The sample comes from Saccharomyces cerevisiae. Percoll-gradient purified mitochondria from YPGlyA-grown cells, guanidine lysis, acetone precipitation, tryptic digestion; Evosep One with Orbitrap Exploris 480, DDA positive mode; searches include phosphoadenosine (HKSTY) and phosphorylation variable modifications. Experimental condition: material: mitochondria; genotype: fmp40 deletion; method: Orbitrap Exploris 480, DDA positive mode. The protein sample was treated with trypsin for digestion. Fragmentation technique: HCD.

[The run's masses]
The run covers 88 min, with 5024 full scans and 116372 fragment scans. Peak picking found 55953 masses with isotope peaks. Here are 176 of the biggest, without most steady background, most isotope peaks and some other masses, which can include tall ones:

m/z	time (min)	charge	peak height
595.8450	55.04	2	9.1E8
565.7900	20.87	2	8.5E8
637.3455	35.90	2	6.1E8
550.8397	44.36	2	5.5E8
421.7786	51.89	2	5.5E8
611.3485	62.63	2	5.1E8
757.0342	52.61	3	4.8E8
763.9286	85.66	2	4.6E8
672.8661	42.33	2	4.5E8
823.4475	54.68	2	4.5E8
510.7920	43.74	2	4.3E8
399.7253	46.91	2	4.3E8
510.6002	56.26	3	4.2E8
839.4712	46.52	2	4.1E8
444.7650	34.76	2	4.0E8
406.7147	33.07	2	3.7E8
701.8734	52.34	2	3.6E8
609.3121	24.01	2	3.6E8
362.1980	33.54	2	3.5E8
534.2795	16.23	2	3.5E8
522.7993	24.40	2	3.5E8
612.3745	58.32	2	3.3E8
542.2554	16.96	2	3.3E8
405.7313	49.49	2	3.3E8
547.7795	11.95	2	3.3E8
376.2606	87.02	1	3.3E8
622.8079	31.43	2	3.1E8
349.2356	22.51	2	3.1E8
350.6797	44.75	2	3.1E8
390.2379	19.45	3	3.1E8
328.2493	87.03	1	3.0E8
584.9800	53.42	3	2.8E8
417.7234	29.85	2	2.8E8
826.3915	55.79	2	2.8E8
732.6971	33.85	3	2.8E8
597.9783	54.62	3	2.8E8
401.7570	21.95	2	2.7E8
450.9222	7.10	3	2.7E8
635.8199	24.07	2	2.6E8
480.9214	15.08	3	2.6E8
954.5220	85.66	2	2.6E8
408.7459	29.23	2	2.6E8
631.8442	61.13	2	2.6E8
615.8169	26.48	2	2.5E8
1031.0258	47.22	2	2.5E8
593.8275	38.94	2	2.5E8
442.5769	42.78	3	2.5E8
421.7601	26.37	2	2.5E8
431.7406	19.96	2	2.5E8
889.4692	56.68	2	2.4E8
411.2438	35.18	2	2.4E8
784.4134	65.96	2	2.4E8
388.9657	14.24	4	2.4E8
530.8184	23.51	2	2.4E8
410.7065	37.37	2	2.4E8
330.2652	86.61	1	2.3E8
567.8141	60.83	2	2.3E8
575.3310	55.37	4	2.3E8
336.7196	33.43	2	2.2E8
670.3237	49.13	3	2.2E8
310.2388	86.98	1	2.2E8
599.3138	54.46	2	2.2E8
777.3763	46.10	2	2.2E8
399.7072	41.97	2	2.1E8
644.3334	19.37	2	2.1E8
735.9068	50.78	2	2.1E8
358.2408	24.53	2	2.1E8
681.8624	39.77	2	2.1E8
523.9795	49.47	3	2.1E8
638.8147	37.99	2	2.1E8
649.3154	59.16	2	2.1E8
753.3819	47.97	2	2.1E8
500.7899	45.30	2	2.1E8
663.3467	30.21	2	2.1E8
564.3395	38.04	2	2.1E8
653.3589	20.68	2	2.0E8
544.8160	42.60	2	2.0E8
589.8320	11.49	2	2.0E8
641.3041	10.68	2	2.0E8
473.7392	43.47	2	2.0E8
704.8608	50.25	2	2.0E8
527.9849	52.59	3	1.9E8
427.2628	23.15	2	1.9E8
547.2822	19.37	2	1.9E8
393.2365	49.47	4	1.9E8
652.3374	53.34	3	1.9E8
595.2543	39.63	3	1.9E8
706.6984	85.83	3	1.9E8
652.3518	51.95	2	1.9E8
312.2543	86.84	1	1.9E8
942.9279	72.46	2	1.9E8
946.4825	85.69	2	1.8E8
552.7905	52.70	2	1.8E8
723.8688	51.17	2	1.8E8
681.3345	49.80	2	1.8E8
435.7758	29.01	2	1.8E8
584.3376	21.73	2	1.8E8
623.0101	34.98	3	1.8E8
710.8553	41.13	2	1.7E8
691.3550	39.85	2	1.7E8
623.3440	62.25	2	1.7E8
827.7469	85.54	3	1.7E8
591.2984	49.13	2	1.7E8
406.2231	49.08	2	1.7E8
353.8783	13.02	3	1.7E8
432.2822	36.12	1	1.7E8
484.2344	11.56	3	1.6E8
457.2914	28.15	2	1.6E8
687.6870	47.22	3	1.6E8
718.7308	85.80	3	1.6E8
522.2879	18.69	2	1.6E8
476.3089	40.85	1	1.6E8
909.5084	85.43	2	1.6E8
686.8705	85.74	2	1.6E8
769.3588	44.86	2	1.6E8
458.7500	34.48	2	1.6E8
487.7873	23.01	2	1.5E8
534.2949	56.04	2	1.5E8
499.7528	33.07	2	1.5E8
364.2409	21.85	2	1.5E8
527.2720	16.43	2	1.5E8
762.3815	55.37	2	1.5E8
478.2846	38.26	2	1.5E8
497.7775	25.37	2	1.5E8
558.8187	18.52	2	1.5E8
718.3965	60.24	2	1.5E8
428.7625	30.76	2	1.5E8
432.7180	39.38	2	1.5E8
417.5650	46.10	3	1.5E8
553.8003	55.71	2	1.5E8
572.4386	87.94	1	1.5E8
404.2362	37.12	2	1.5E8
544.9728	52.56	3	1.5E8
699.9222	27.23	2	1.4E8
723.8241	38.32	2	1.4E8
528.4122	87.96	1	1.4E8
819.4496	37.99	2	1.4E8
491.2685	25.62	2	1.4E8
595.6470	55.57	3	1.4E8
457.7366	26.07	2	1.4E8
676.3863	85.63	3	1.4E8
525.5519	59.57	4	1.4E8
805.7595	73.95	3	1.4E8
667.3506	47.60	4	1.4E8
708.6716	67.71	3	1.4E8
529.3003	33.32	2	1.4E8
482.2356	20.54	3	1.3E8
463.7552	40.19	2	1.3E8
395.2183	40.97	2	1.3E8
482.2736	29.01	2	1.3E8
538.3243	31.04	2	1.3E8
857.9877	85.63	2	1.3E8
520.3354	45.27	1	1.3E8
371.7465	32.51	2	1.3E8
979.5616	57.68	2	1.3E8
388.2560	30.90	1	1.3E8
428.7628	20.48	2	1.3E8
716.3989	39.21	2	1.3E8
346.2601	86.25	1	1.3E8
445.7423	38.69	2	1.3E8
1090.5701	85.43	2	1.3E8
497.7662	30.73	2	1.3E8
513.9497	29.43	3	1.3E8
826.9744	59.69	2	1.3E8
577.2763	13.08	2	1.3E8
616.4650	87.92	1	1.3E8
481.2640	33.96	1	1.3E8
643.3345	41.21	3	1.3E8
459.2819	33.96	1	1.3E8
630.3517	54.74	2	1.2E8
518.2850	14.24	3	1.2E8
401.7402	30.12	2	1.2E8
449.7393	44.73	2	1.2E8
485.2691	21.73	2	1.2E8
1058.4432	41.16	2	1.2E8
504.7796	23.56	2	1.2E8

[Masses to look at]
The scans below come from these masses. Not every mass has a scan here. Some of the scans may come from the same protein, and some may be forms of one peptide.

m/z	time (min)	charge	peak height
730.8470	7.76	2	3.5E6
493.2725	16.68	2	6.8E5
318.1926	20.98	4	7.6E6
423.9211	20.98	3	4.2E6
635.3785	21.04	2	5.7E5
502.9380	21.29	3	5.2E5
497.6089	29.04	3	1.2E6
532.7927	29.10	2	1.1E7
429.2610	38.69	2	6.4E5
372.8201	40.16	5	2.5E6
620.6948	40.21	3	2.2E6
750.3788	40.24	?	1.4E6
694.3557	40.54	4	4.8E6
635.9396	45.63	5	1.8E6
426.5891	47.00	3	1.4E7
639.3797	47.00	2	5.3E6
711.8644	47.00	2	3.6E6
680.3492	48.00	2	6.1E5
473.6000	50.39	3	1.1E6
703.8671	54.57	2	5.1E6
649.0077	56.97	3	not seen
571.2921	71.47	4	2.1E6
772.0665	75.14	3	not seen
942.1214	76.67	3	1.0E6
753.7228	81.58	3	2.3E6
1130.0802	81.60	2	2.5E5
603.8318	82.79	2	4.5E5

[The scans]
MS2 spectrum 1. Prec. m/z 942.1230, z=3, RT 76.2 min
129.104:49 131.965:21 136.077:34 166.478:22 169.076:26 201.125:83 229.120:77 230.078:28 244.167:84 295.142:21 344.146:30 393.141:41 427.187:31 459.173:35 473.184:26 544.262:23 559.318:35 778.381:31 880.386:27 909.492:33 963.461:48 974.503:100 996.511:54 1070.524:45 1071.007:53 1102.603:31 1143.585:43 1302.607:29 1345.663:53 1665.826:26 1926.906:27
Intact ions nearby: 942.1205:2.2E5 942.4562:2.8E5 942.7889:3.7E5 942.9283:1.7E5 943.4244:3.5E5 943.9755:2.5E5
Identified fragments:
y9 974.503
y2 244.167
a2 201.125
b2 229.120
y1-H2O 129.104
y17^2 963.461
y19^2 1070.524
b4 459.173
y10 1102.603
y7 778.381
b3 344.146
Sequences that fit: {"VEDDLLDVFNSSMEQKPVNFN(+0.98)GTPK": "70%", "VEDDLLDVFNSSMEQKPVN(+0.98)FNGTPK": "15%"}
From: Small ribosomal subunit protein mS46 (RSM28, Q03430)

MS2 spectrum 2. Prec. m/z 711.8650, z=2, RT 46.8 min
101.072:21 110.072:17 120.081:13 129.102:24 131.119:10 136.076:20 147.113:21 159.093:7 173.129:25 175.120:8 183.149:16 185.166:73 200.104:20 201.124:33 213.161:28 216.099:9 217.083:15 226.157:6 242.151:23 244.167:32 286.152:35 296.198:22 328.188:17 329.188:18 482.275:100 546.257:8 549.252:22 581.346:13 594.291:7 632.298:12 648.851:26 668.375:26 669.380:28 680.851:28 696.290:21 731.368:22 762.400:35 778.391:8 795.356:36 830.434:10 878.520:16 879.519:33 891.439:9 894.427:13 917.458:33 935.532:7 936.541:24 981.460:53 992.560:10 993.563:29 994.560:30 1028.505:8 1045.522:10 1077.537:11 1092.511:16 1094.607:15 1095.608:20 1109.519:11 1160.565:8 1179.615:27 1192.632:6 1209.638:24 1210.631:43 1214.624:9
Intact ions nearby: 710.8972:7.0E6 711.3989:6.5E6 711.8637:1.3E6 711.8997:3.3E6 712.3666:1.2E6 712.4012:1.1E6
Identified fragments:
y9 981.460
y7 795.356
b2 201.124
y9-CH4SO 917.458
a2 173.129
y1-H2O 129.102
b3-H2O 296.198
y5 549.252
imm(Q) 101.072
y1 147.113
y6 696.290
y8 894.427
y10 1109.519
y8-CH4SO 830.434
y10-CH4SO 1045.522
y10-H2O^2 546.257
Sequences that fit: {"LSLQSVVM(+15.99)GSEEK": "99%"}
From: Small ribosomal subunit protein mS46 (RSM28, Q03430)

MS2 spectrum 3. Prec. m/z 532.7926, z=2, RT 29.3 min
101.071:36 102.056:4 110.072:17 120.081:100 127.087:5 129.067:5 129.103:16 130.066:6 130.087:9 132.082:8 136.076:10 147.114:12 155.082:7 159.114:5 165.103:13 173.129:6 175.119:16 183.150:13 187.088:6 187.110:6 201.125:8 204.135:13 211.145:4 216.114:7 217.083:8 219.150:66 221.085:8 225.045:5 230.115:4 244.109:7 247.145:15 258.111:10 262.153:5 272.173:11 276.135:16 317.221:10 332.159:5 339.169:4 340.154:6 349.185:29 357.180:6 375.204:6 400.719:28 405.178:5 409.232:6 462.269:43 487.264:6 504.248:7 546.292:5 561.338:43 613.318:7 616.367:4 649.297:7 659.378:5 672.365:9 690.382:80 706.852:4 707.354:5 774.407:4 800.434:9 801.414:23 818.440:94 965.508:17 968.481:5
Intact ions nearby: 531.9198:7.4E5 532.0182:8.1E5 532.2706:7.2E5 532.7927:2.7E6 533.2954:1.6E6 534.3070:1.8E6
Identified fragments:
imm(F) 120.081
y7 818.440
y6 690.382
a2 219.150
y5 561.338
y4 462.269
imm(Q) 101.071
y3 349.185
y7-H2O^2 400.719
y7-NH3 801.414
y8 965.508
y1 175.119
int FQ 276.135
b2 247.145
int QE 258.111
y6-H2O 672.365
y7-H2O 800.434
int IS 201.125
b4 504.248
int IS-CO 173.129
int QEV 357.180
b3 375.204
int FQE 405.178
y2 262.153
y3-NH3 332.159
imm(E) 102.056
int QEV-H2O 339.169
int QE-CO 230.115
Sequences that fit: {"VFQEVISSR": "99%"}
From: NADH kinase POS5, mitochondrial (POS5, Q06892)

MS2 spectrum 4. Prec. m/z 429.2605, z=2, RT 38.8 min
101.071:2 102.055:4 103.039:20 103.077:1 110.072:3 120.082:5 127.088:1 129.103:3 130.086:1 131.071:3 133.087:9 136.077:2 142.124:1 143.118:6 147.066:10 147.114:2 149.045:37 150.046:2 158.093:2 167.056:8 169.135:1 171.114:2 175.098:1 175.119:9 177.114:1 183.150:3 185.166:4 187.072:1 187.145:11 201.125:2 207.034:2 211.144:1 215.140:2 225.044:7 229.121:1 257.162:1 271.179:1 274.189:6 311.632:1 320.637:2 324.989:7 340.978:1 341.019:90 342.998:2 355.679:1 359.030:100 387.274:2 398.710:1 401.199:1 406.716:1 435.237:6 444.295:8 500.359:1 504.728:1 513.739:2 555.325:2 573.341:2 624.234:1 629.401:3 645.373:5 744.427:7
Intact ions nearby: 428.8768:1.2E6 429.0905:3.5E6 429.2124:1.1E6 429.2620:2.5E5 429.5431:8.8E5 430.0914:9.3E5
Identified fragments:
y1 175.119
y6 744.427
imm(E) 102.055
y5 629.401
y3 387.274
a2 201.125
y1-NH3 158.093
y2-NH3 271.179
y4 500.359
b2 229.121
Sequences that fit: {"IDELVLR": "90%"}
From: Protein PET111, mitochondrial (PET111, P08468)

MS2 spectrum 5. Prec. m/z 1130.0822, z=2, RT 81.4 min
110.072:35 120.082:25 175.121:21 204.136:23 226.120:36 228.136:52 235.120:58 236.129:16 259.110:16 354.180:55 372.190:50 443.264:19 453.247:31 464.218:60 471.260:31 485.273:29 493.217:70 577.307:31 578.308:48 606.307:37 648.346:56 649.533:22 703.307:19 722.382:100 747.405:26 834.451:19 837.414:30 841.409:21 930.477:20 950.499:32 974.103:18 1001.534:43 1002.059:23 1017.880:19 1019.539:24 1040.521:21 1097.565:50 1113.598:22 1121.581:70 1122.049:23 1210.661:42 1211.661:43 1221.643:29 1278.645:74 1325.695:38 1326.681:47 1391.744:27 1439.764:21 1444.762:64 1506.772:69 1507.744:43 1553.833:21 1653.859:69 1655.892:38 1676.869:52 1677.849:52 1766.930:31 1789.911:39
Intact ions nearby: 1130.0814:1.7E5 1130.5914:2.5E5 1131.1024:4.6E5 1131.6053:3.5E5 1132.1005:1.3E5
Identified fragments:
y6 722.382
precursor-NH3^2 1121.581
b5 493.217
y14 1653.859
y5-NH3 648.346
y9 1097.565
a6 578.308
y10 M+1 1211.661
y10 1210.661
y11 1325.695
b6 606.307
imm(H) 110.072
y8 950.499
y15 1766.930
y7 837.414
imm(F) 120.082
y1 175.121
b3 259.110
Sequences that fit: {"GNSPHLTNLDIFIDGEFLTR": "90%"}
From: NADH kinase POS5, mitochondrial (POS5, Q06892)

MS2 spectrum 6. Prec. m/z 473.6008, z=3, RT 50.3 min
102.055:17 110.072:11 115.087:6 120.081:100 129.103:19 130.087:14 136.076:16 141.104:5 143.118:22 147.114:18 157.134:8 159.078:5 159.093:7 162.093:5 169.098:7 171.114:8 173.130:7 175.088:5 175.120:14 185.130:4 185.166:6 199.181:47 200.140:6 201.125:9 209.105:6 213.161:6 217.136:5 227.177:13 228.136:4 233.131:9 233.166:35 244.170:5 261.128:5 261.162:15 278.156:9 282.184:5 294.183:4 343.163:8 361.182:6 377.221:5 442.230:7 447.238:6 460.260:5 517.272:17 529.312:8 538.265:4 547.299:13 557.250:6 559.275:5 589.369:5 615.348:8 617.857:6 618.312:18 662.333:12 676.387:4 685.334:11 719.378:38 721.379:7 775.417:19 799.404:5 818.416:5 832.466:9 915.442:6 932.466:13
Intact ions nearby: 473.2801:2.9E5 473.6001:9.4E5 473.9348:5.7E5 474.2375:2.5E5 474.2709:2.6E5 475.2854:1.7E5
Identified fragments:
imm(F) 120.081
a2 233.166
y1-H2O 129.103
y1 147.114
imm(Y) 136.076
b2 261.162
y1-NH3 130.087
y8 932.466
imm(H) 110.072
y3 447.238
y8-NH3 915.442
y7 818.416
Sequences that fit: {"IFLINSLGNHYK": "99%"}
From: Genetic interactor of prohibitin 5, mitochondrial (GEP5, Q12393)

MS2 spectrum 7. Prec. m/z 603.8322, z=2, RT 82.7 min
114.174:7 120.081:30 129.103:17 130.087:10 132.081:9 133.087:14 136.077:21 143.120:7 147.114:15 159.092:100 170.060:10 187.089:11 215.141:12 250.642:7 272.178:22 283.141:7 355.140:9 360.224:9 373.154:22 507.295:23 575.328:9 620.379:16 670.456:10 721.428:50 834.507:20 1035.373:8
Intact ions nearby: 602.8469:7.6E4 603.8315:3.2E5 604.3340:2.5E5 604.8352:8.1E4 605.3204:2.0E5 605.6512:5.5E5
Identified fragments:
imm(W) 159.092
y6 721.428
imm(F) 120.081
y4 507.295
b3 373.154
y7 834.507
y1-H2O 129.103
y5 620.379
y1 147.114
int IT 215.141
y1-NH3 130.087
b3-H2O 355.140
y3 360.224
Sequences that fit: {"ADWITLFNVK": "99%"}
From: Genetic interactor of prohibitin 5, mitochondrial (GEP5, Q12393)

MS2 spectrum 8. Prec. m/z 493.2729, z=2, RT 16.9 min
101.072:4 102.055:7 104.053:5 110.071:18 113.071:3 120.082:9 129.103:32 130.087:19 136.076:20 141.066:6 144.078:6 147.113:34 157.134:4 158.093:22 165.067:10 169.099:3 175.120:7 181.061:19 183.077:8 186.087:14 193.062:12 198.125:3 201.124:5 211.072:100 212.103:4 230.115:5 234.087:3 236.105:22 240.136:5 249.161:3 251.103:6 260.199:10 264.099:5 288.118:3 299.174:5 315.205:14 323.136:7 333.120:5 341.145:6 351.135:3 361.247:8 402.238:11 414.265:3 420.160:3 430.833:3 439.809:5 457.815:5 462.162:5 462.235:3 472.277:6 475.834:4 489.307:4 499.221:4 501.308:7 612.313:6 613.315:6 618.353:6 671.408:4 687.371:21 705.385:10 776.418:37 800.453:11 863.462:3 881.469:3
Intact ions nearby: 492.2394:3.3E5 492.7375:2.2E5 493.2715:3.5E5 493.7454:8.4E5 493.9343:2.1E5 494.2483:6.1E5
Identified fragments:
y1 147.113
y1-H2O 129.103
a2 158.093
y7 687.371
y1-NH3 130.087
y3 315.205
b2 186.087
y8 800.453
y4 402.238
y5 501.308
imm(E) 102.055
y6-NH3 613.315
y2-NH3 201.124
b3 299.174
Sequences that fit: {"NALGEVSPAK": "99%"}
From: Genetic interactor of prohibitin 5, mitochondrial (GEP5, Q12393)

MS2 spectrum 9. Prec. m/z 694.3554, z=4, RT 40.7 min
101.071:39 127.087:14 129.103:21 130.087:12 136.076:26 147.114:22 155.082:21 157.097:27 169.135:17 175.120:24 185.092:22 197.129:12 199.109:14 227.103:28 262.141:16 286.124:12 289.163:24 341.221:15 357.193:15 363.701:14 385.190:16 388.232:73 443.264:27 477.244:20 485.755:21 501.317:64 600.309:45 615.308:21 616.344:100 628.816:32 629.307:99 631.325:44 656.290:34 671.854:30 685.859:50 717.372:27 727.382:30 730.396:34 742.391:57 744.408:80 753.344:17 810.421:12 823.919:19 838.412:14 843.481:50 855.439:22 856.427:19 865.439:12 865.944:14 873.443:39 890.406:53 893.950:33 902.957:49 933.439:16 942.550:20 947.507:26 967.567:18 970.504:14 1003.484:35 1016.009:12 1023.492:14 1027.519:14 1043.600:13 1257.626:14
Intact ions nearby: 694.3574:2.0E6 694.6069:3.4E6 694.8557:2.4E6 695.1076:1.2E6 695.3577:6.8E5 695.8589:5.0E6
Identified fragments:
y5 616.344
b11^2 629.307
y6 744.408
y3 388.232
y4 501.317
b13^2 742.391
b16^2 902.957
y7 873.443
imm(Q) 101.071
b6 656.290
b16-H2O^2 893.950
y6-NH3 727.382
int PE 227.103
a2 157.097
imm(Y) 136.076
y1 175.120
y2 289.163
y7-H2O 855.439
b2 185.092
y8^2 485.755
int GP 155.082
y8-NH3^2 477.244
b14^2 823.919
y7-NH3 856.427
b7 753.344
b15-NH3^2 865.944
b9 1023.492
y8 970.504
int PE-CO 199.109
y6-H2O^2 363.701
int GP-CO 127.087
y9 1027.519
b15-H2O^2 865.439
b18^2 1016.009
Sequences that fit: {"SPLENDPNRPHILYTGPEQDIVNR": "99%"}
From: NADH kinase POS5, mitochondrial (POS5, Q06892)

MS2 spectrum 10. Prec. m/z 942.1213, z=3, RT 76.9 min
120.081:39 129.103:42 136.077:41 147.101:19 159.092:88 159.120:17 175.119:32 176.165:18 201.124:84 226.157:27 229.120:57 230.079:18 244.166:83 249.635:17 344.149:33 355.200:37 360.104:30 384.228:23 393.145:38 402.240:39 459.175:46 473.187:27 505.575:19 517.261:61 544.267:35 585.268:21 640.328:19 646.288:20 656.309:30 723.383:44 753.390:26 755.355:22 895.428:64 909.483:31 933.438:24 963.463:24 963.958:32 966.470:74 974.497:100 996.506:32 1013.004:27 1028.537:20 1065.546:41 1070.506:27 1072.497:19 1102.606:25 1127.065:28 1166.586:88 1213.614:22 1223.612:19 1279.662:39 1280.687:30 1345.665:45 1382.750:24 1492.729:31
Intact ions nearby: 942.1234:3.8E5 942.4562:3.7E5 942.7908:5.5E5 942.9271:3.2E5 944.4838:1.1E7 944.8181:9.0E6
Identified fragments:
y9 974.497
a2 201.124
y2 244.166
y5 517.261
b2 229.120
b4 459.175
y1-H2O 129.103
imm(F) 120.081
y4 402.240
b3 344.149
y17^2 M+1 963.958
int EDD 360.104
y20^2 1127.065
y18^2 1013.004
int EDDL 473.187
y2-H2O 226.157
y19^2 1070.506
y10 1102.606
y17^2 963.463
y4-H2O 384.228
y11-NH3 1213.614
b19-NH3^2 1072.497
Sequences that fit: {"VEDDLLDVFNSSMEQKPVNFN(+0.98)GTPK": "98%"}
From: Small ribosomal subunit protein mS46 (RSM28, Q03430)

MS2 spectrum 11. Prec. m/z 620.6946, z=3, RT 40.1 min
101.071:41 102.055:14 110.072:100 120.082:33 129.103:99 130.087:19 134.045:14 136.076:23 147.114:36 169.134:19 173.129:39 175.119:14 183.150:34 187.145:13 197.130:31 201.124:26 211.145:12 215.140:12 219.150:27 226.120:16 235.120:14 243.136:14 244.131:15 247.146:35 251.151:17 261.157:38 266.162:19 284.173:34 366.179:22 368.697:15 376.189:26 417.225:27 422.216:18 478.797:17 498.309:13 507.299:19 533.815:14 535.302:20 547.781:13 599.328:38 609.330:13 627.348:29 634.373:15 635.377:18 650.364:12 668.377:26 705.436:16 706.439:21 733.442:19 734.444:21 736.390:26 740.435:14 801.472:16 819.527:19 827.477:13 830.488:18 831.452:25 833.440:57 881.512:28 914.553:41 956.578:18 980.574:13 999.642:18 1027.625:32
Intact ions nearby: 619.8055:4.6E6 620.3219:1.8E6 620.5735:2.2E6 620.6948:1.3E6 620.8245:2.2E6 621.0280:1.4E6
Identified fragments:
imm(H) 110.072
y7 833.440
b8 914.553
a2 173.129
y5 599.328
imm(F) 120.082
b9 1027.625
y7^2 417.225
y6 736.390
b2 201.124
a9 999.642
y14^2 830.488
y11^2 635.377
b7 801.472
y6^2 368.697
y1 175.119
Sequences that fit: {"SLSFRPLILPHSSHIR": "99%"}
From: NADH kinase POS5, mitochondrial (POS5, Q06892)
Probable co-eluting peptide: EVHLELM(+15.99)KDPISQDSLETIHK, 4+, precursor 620.32. Ions: y1 147.114, y2 284.173, b3 366.179, y4 498.309, y5 627.348, y6 740.435

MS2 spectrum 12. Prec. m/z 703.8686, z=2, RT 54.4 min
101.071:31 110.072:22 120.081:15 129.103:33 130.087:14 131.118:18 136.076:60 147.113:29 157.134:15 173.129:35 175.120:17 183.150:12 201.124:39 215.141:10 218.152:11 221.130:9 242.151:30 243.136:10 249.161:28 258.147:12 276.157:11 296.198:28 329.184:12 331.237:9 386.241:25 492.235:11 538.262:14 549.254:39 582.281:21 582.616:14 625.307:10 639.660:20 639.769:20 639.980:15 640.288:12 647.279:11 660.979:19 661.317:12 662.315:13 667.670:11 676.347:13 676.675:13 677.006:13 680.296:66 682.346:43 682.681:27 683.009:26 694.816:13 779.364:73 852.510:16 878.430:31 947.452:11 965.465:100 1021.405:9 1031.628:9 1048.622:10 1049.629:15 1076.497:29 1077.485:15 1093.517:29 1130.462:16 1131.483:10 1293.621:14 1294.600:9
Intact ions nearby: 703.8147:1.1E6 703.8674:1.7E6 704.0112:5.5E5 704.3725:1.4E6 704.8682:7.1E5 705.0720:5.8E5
Compared with scan 2, the neutral mass is about 15.99 Da lighter. Recurring here: scan 2's b2, y1 and y5. Moved by the same mass: that scan's y6 to 680.296, y7 to 779.364, y8 to 878.430, y9 to 965.465, y10 to 1093.517.
Identified fragments:
y9 965.465
y7 779.364
y6 680.296
b2 201.124
y5 549.254
a2 173.129
y1-H2O 129.103
y8 878.430
imm(Q) 101.071
int LQ 242.151
y1 147.113
y10-NH3 1076.497
y10 1093.517
b3-H2O 296.198
y1-NH3 130.087
y10-H2O^2 538.262
y2-H2O 258.147
int SLQ 329.184
y2 276.157
y9-H2O 947.452
y4 492.235
Sequences that fit: {"LSLQSVVMGSEEK": "99%"}
From: Small ribosomal subunit protein mS46 (RSM28, Q03430)

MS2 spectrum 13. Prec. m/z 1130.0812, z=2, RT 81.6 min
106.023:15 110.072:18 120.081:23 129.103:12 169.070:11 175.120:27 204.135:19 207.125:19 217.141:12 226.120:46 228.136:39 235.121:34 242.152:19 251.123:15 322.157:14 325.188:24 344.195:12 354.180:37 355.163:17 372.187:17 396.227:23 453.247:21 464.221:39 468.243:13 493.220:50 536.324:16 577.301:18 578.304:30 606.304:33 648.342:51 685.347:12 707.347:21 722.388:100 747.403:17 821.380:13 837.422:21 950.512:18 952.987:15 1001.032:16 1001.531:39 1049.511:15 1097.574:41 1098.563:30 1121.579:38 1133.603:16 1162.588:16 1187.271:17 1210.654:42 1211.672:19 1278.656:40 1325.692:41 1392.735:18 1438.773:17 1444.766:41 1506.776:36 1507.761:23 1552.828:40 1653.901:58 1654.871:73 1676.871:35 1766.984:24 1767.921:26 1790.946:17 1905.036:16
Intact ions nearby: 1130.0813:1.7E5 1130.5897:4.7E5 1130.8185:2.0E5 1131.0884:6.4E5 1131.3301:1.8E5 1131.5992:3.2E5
Same precursor as scan 5 and at about the same time. The peaks in common include that scan's b6, y1, y6, y7, y8, y9, y10 and y11.
Identified fragments:
y6 722.388
y5-NH3 648.342
b5 493.220
y10 1210.654
y9 1097.574
y11 1325.692
y13 1552.828
precursor-NH3^2 1121.579
b6 606.304
y1 175.120
imm(F) 120.081
b7 707.347
y7 837.422
y8 950.512
imm(H) 110.072
y12 1438.773
y17^2 1001.032
b11 1162.588
y4 536.324
b10 1049.511
Sequences that fit: {"GNSPHLTNLDIFIDGEFLTR": "99%"}
From: NADH kinase POS5, mitochondrial (POS5, Q06892)

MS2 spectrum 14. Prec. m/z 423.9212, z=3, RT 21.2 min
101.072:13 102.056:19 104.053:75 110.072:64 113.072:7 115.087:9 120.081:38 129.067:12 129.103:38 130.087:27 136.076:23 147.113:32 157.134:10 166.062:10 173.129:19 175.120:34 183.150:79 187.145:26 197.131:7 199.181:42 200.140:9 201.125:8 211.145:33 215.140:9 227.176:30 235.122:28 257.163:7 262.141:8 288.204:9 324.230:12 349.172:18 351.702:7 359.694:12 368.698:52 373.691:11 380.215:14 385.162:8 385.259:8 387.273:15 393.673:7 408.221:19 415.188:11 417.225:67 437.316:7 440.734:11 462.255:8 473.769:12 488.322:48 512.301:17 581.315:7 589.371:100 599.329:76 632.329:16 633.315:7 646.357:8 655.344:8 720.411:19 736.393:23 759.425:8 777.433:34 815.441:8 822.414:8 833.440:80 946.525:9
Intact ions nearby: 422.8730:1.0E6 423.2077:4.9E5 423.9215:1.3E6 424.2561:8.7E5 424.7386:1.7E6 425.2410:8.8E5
Compared with scan 11, the neutral mass is about 590.32 Da lighter. The peaks in common include scan 11's y1, y5, y6, y6^2, y7 and y7^2. Moved by the same mass: scan 11's b7 to 211.145 (b2 here), b8 to 324.230 (b3 here), b9 to 437.316 (b4 here).
Identified fragments:
y7 833.440
a2 183.150
y5 599.329
y7^2 417.225
imm(H) 110.072
y6^2 368.698
int LI-CO 199.181
y1 175.120
b2 211.145
int LI 227.176
int PH 235.122
y6 736.393
y7-H2O^2 408.221
y4 512.301
y8^2 473.769
b3 324.230
y6-H2O^2 359.694
y2 288.204
y8 946.525
y7-H2O 815.441
b4 437.316
y5-H2O 581.315
Sequences that fit: {"PLILPHSSHIR": "99%"}
From: NADH kinase POS5, mitochondrial (POS5, Q06892)

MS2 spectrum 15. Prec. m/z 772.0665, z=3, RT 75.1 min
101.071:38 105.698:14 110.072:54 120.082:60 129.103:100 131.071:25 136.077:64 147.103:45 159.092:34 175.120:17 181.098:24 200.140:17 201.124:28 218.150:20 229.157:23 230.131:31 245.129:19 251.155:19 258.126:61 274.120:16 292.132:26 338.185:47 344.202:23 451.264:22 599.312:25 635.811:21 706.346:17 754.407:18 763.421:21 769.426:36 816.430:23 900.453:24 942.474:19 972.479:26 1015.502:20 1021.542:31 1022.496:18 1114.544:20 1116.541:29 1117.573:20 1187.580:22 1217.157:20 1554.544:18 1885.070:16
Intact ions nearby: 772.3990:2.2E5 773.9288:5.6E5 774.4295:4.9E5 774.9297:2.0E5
Identified fragments:
b2^2 129.103
imm(F) 120.082
imm(H) 110.072
b4^2 230.131
y9 1116.541
b11^2 599.312
int IVTH 451.264
b9-NH3 942.474
y1 175.120
Sequences that fit: {"KKDSNSSIVTHAMNDIFLHR via the M+1 peak": "30%"}
From: NADH kinase POS5, mitochondrial (POS5, Q06892), if the peptide is right

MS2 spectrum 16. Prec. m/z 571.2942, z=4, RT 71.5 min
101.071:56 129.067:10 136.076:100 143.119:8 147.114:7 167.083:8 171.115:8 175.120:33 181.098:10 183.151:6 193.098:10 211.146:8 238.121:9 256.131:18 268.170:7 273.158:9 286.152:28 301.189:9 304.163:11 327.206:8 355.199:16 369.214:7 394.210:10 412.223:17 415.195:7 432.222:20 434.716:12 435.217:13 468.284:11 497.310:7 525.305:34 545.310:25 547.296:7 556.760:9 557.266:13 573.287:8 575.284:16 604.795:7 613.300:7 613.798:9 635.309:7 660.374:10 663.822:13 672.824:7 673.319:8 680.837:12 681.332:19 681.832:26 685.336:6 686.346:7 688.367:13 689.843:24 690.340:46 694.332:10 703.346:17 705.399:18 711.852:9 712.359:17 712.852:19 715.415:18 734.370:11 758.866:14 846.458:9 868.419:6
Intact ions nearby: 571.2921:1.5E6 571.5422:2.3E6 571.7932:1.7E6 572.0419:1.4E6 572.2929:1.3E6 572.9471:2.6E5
Identified fragments: nothing assigned
Sequences that fit: unassigned

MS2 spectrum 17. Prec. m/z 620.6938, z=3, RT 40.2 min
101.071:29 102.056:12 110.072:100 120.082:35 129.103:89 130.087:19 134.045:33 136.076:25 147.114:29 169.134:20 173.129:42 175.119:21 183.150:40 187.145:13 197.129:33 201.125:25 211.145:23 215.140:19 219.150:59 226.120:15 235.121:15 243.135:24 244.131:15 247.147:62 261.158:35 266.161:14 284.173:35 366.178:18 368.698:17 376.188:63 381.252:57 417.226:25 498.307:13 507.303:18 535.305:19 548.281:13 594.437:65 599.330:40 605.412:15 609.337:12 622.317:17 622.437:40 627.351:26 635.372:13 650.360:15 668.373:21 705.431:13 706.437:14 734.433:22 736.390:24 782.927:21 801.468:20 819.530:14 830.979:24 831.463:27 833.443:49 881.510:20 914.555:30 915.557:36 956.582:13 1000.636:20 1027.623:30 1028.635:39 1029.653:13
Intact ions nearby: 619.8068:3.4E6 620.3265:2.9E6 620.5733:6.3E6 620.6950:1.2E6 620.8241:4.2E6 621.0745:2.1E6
Same precursor as scan 11 and at about the same time. The peaks in common include that scan's b8, y1, y5, y6, y6^2, y7, y7^2 and y11^2.
Identified fragments:
imm(H) 110.072
y7 833.443
a2 173.129
y5 599.330
imm(F) 120.082
b8 914.555
y7^2 417.226
b2 201.125
y6 736.390
y1 175.119
b7 801.468
y6^2 368.698
y11^2 635.372
Sequences that fit: {"SLSFRPLILPHSSHIR": "99%"}
From: NADH kinase POS5, mitochondrial (POS5, Q06892)

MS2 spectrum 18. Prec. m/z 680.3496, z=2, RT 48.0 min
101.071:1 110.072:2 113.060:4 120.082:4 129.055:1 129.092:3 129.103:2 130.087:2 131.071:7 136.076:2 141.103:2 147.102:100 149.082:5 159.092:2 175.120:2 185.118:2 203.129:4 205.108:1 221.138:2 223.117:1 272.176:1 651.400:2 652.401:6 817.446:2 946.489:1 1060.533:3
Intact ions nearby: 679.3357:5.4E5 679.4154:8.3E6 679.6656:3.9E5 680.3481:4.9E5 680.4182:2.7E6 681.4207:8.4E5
Identified fragments:
y9 1060.533
y1 175.120
imm(W) 159.092
y7 817.446
a2 272.176
y8 946.489
Sequences that fit: {"IWNESEVLVDR": "90%"}
From: IMPACT family member YDL177C (YDL177C, Q12257)

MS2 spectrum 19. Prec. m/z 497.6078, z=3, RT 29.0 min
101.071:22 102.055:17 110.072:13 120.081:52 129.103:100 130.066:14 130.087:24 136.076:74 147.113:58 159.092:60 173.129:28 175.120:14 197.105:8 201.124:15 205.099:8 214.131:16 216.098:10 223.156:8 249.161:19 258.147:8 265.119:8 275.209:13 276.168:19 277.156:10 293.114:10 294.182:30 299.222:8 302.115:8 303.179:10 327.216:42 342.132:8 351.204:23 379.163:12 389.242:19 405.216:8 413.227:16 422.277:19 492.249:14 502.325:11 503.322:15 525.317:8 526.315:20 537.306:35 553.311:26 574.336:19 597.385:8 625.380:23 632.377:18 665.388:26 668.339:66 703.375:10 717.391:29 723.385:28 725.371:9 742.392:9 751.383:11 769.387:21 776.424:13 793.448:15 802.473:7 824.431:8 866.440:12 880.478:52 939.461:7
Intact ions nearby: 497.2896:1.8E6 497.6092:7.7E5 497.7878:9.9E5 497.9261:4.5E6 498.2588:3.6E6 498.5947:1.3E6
Identified fragments:
imm(Y) 136.076
b5 625.380
imm(Q) 101.071
b4 526.315
y6 574.336
imm(E) 102.055
b3 413.227
y1 175.120
y8 866.440
y7 703.375
y3 303.179
a5 597.385
Sequences that fit: {"RQQLVYEASLAGR": "90%"}
From: Cytochrome c oxidase assembly protein COX16, mitochondrial (COX16, P47081)
Probable co-eluting peptide: GRIPEDTWDFKK, 3+, precursor 497.93. Ions: y1 147.113, b2 214.131, y2 275.209, b3 327.216, y3 422.277, y4 537.306, b5 553.311, b6 668.339, y5 723.385, b7 769.387, y6 824.431, y7 939.461

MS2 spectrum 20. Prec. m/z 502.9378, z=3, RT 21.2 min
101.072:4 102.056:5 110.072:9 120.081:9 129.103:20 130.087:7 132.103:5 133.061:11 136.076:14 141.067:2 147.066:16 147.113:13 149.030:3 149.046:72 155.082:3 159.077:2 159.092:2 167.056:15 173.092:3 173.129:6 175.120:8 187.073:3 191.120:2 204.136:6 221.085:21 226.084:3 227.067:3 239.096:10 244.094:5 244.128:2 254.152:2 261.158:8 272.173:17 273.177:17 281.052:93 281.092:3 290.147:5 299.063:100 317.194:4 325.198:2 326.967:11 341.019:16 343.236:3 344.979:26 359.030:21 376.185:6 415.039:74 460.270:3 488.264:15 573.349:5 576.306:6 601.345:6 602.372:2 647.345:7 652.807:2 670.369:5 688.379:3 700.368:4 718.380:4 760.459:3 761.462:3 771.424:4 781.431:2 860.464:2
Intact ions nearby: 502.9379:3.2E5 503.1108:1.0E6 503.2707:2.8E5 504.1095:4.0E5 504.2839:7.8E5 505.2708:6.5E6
Identified fragments:
y1-H2O 129.103
b4 488.264
imm(Y) 136.076
y1 147.113
y2 261.158
y6 647.345
y1-NH3 130.087
y3 376.185
y5 576.306
b5 601.345
a5 573.349
b6-H2O 670.369
y7-H2O 700.368
b7-H2O 771.424
y7 718.380
a4 460.270
b6 688.379
b3 325.198
y2-NH3 244.128
b8 860.464
Sequences that fit: {"RPAYISTAASIDNK": "90%"}
From: Protein PET111, mitochondrial (PET111, P08468)

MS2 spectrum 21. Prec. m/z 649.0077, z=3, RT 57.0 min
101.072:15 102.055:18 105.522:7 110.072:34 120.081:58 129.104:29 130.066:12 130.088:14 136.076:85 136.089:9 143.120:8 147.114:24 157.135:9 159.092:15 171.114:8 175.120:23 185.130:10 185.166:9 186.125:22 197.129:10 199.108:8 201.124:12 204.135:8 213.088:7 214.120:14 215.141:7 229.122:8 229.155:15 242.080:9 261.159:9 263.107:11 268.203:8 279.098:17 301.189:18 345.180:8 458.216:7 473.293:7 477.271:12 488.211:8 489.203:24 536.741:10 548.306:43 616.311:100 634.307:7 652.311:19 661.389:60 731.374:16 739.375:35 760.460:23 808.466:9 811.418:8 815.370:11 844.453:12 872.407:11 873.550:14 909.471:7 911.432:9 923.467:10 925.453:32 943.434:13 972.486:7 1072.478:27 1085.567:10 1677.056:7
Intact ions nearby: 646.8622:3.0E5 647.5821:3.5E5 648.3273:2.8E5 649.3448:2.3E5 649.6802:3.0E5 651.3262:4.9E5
Identified fragments:
imm(Y) 136.076
y6 661.389
y5 548.306
imm(H) 110.072
y1-H2O 129.104
b10 1072.478
y1 147.114
y7 760.460
b6 652.311
imm(E) 102.055
y8 873.550
y1-NH3 130.088
b9 943.434
b7 815.370
b10^2 536.741
y17^2 923.467
y15^2 811.418
b12-NH3^2 634.307
Sequences that fit: {"VSHNDVYGAELVISNSLK": "99%"}
From: Protein PET111, mitochondrial (PET111, P08468)

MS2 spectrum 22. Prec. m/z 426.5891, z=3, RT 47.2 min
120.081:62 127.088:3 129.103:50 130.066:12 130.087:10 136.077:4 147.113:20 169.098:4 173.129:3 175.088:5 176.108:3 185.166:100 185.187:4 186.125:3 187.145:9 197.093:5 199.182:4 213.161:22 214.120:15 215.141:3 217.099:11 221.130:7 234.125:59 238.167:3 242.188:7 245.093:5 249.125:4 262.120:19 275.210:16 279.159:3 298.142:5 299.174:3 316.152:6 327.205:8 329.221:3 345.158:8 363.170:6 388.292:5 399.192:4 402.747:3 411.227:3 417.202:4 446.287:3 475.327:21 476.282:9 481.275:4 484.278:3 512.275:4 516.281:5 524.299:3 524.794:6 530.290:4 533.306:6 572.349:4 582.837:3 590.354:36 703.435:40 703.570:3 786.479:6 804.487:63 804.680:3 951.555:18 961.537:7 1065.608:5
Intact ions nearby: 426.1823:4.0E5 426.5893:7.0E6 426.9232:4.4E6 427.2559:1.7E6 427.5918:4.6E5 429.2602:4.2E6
Identified fragments:
a2 185.166
y7 804.487
imm(F) 120.081
int NF-CO 234.125
y1-H2O 129.103
y6 703.435
y5 590.354
b2 213.161
y4 475.327
y1 147.113
int NF 262.120
y8 951.555
y2 275.210
int VN 214.120
y1-NH3 130.087
int TL-CO 187.145
y8^2 476.282
int NFT-H2O 345.158
b3 327.205
int FT-CO 221.130
int LK 242.188
y7-H2O 786.479
y9-NH3^2 524.794
int LDS 316.152
int NFT 363.170
y9^2 533.306
y3 388.292
y9 1065.608
int LDS-H2O 298.142
int FT 249.125
int TLDS 417.202
y5-H2O 572.349
int VN-CO 186.125
y4^2 238.167
y7^2 402.747
y10^2 582.837
int TL 215.141
int SLK 329.221
y9-H2O^2 524.299
Sequences that fit: {"LVNFTLDSLKK": "99%"}
From: Small ribosomal subunit protein mS46 (RSM28, Q03430)

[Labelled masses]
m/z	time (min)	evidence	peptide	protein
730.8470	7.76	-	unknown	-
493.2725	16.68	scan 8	NALGEVSPAK	GEP5
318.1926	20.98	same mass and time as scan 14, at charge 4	PLILPHSSHIR	POS5
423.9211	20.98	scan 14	PLILPHSSHIR	POS5
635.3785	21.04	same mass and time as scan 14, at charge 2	PLILPHSSHIR	POS5
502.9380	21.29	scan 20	RPAYISTAASIDNK	PET111
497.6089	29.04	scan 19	RQQLVYEASLAGR	COX16
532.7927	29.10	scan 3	VFQEVISSR	POS5
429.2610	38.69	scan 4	IDELVLR	PET111
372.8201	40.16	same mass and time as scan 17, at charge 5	SLSFRPLILPHSSHIR	POS5
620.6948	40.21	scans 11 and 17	SLSFRPLILPHSSHIR	POS5
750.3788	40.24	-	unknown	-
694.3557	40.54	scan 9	SPLENDPNRPHILYTGPEQDIVNR	POS5
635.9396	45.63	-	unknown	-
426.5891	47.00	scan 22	LVNFTLDSLKK	RSM28
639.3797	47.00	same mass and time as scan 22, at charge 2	LVNFTLDSLKK	RSM28
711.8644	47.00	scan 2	LSLQSVVM(+15.99)GSEEK	RSM28
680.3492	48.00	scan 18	IWNESEVLVDR	YDL177C
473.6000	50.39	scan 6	IFLINSLGNHYK	GEP5
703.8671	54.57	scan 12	LSLQSVVMGSEEK	RSM28
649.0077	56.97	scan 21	VSHNDVYGAELVISNSLK	PET111
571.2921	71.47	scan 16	unknown	-
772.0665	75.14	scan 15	KKDSNSSIVTHAMNDIFLHR via the M+1 peak (only a guess)	POS5, if the peptide is right
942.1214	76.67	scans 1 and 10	VEDDLLDVFNSSMEQKPVNFN(+0.98)GTPK	RSM28
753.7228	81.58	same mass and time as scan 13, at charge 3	GNSPHLTNLDIFIDGEFLTR	POS5
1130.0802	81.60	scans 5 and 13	GNSPHLTNLDIFIDGEFLTR	POS5
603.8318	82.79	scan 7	ADWITLFNVK	GEP5

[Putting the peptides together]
- Scans 1, 2, 10, 12 and 22: 3 peptides of Small ribosomal subunit protein mS46 (RSM28, Q03430). These scans cover residues 139-163, 225-235 and 331-343 of its 361 residues.
- Scans 3, 5, 9, 11, 13, 14 and 17: 5 peptides of NADH kinase POS5, mitochondrial (POS5, Q06892). These scans cover residues 117-140, 190-198, 233-252 and 294-309 of its 414 residues. Scan 15 may belong here too.
- Scans 4, 20 and 21: 3 peptides of Protein PET111, mitochondrial (PET111, P08468). These scans cover residues 528-545, 725-738 and 744-750 of its 800 residues.
- Scans 6, 7 and 8: 3 peptides of Genetic interactor of prohibitin 5, mitochondrial (GEP5, Q12393). These scans cover residues 133-142, 168-179 and 205-214 of its 293 residues.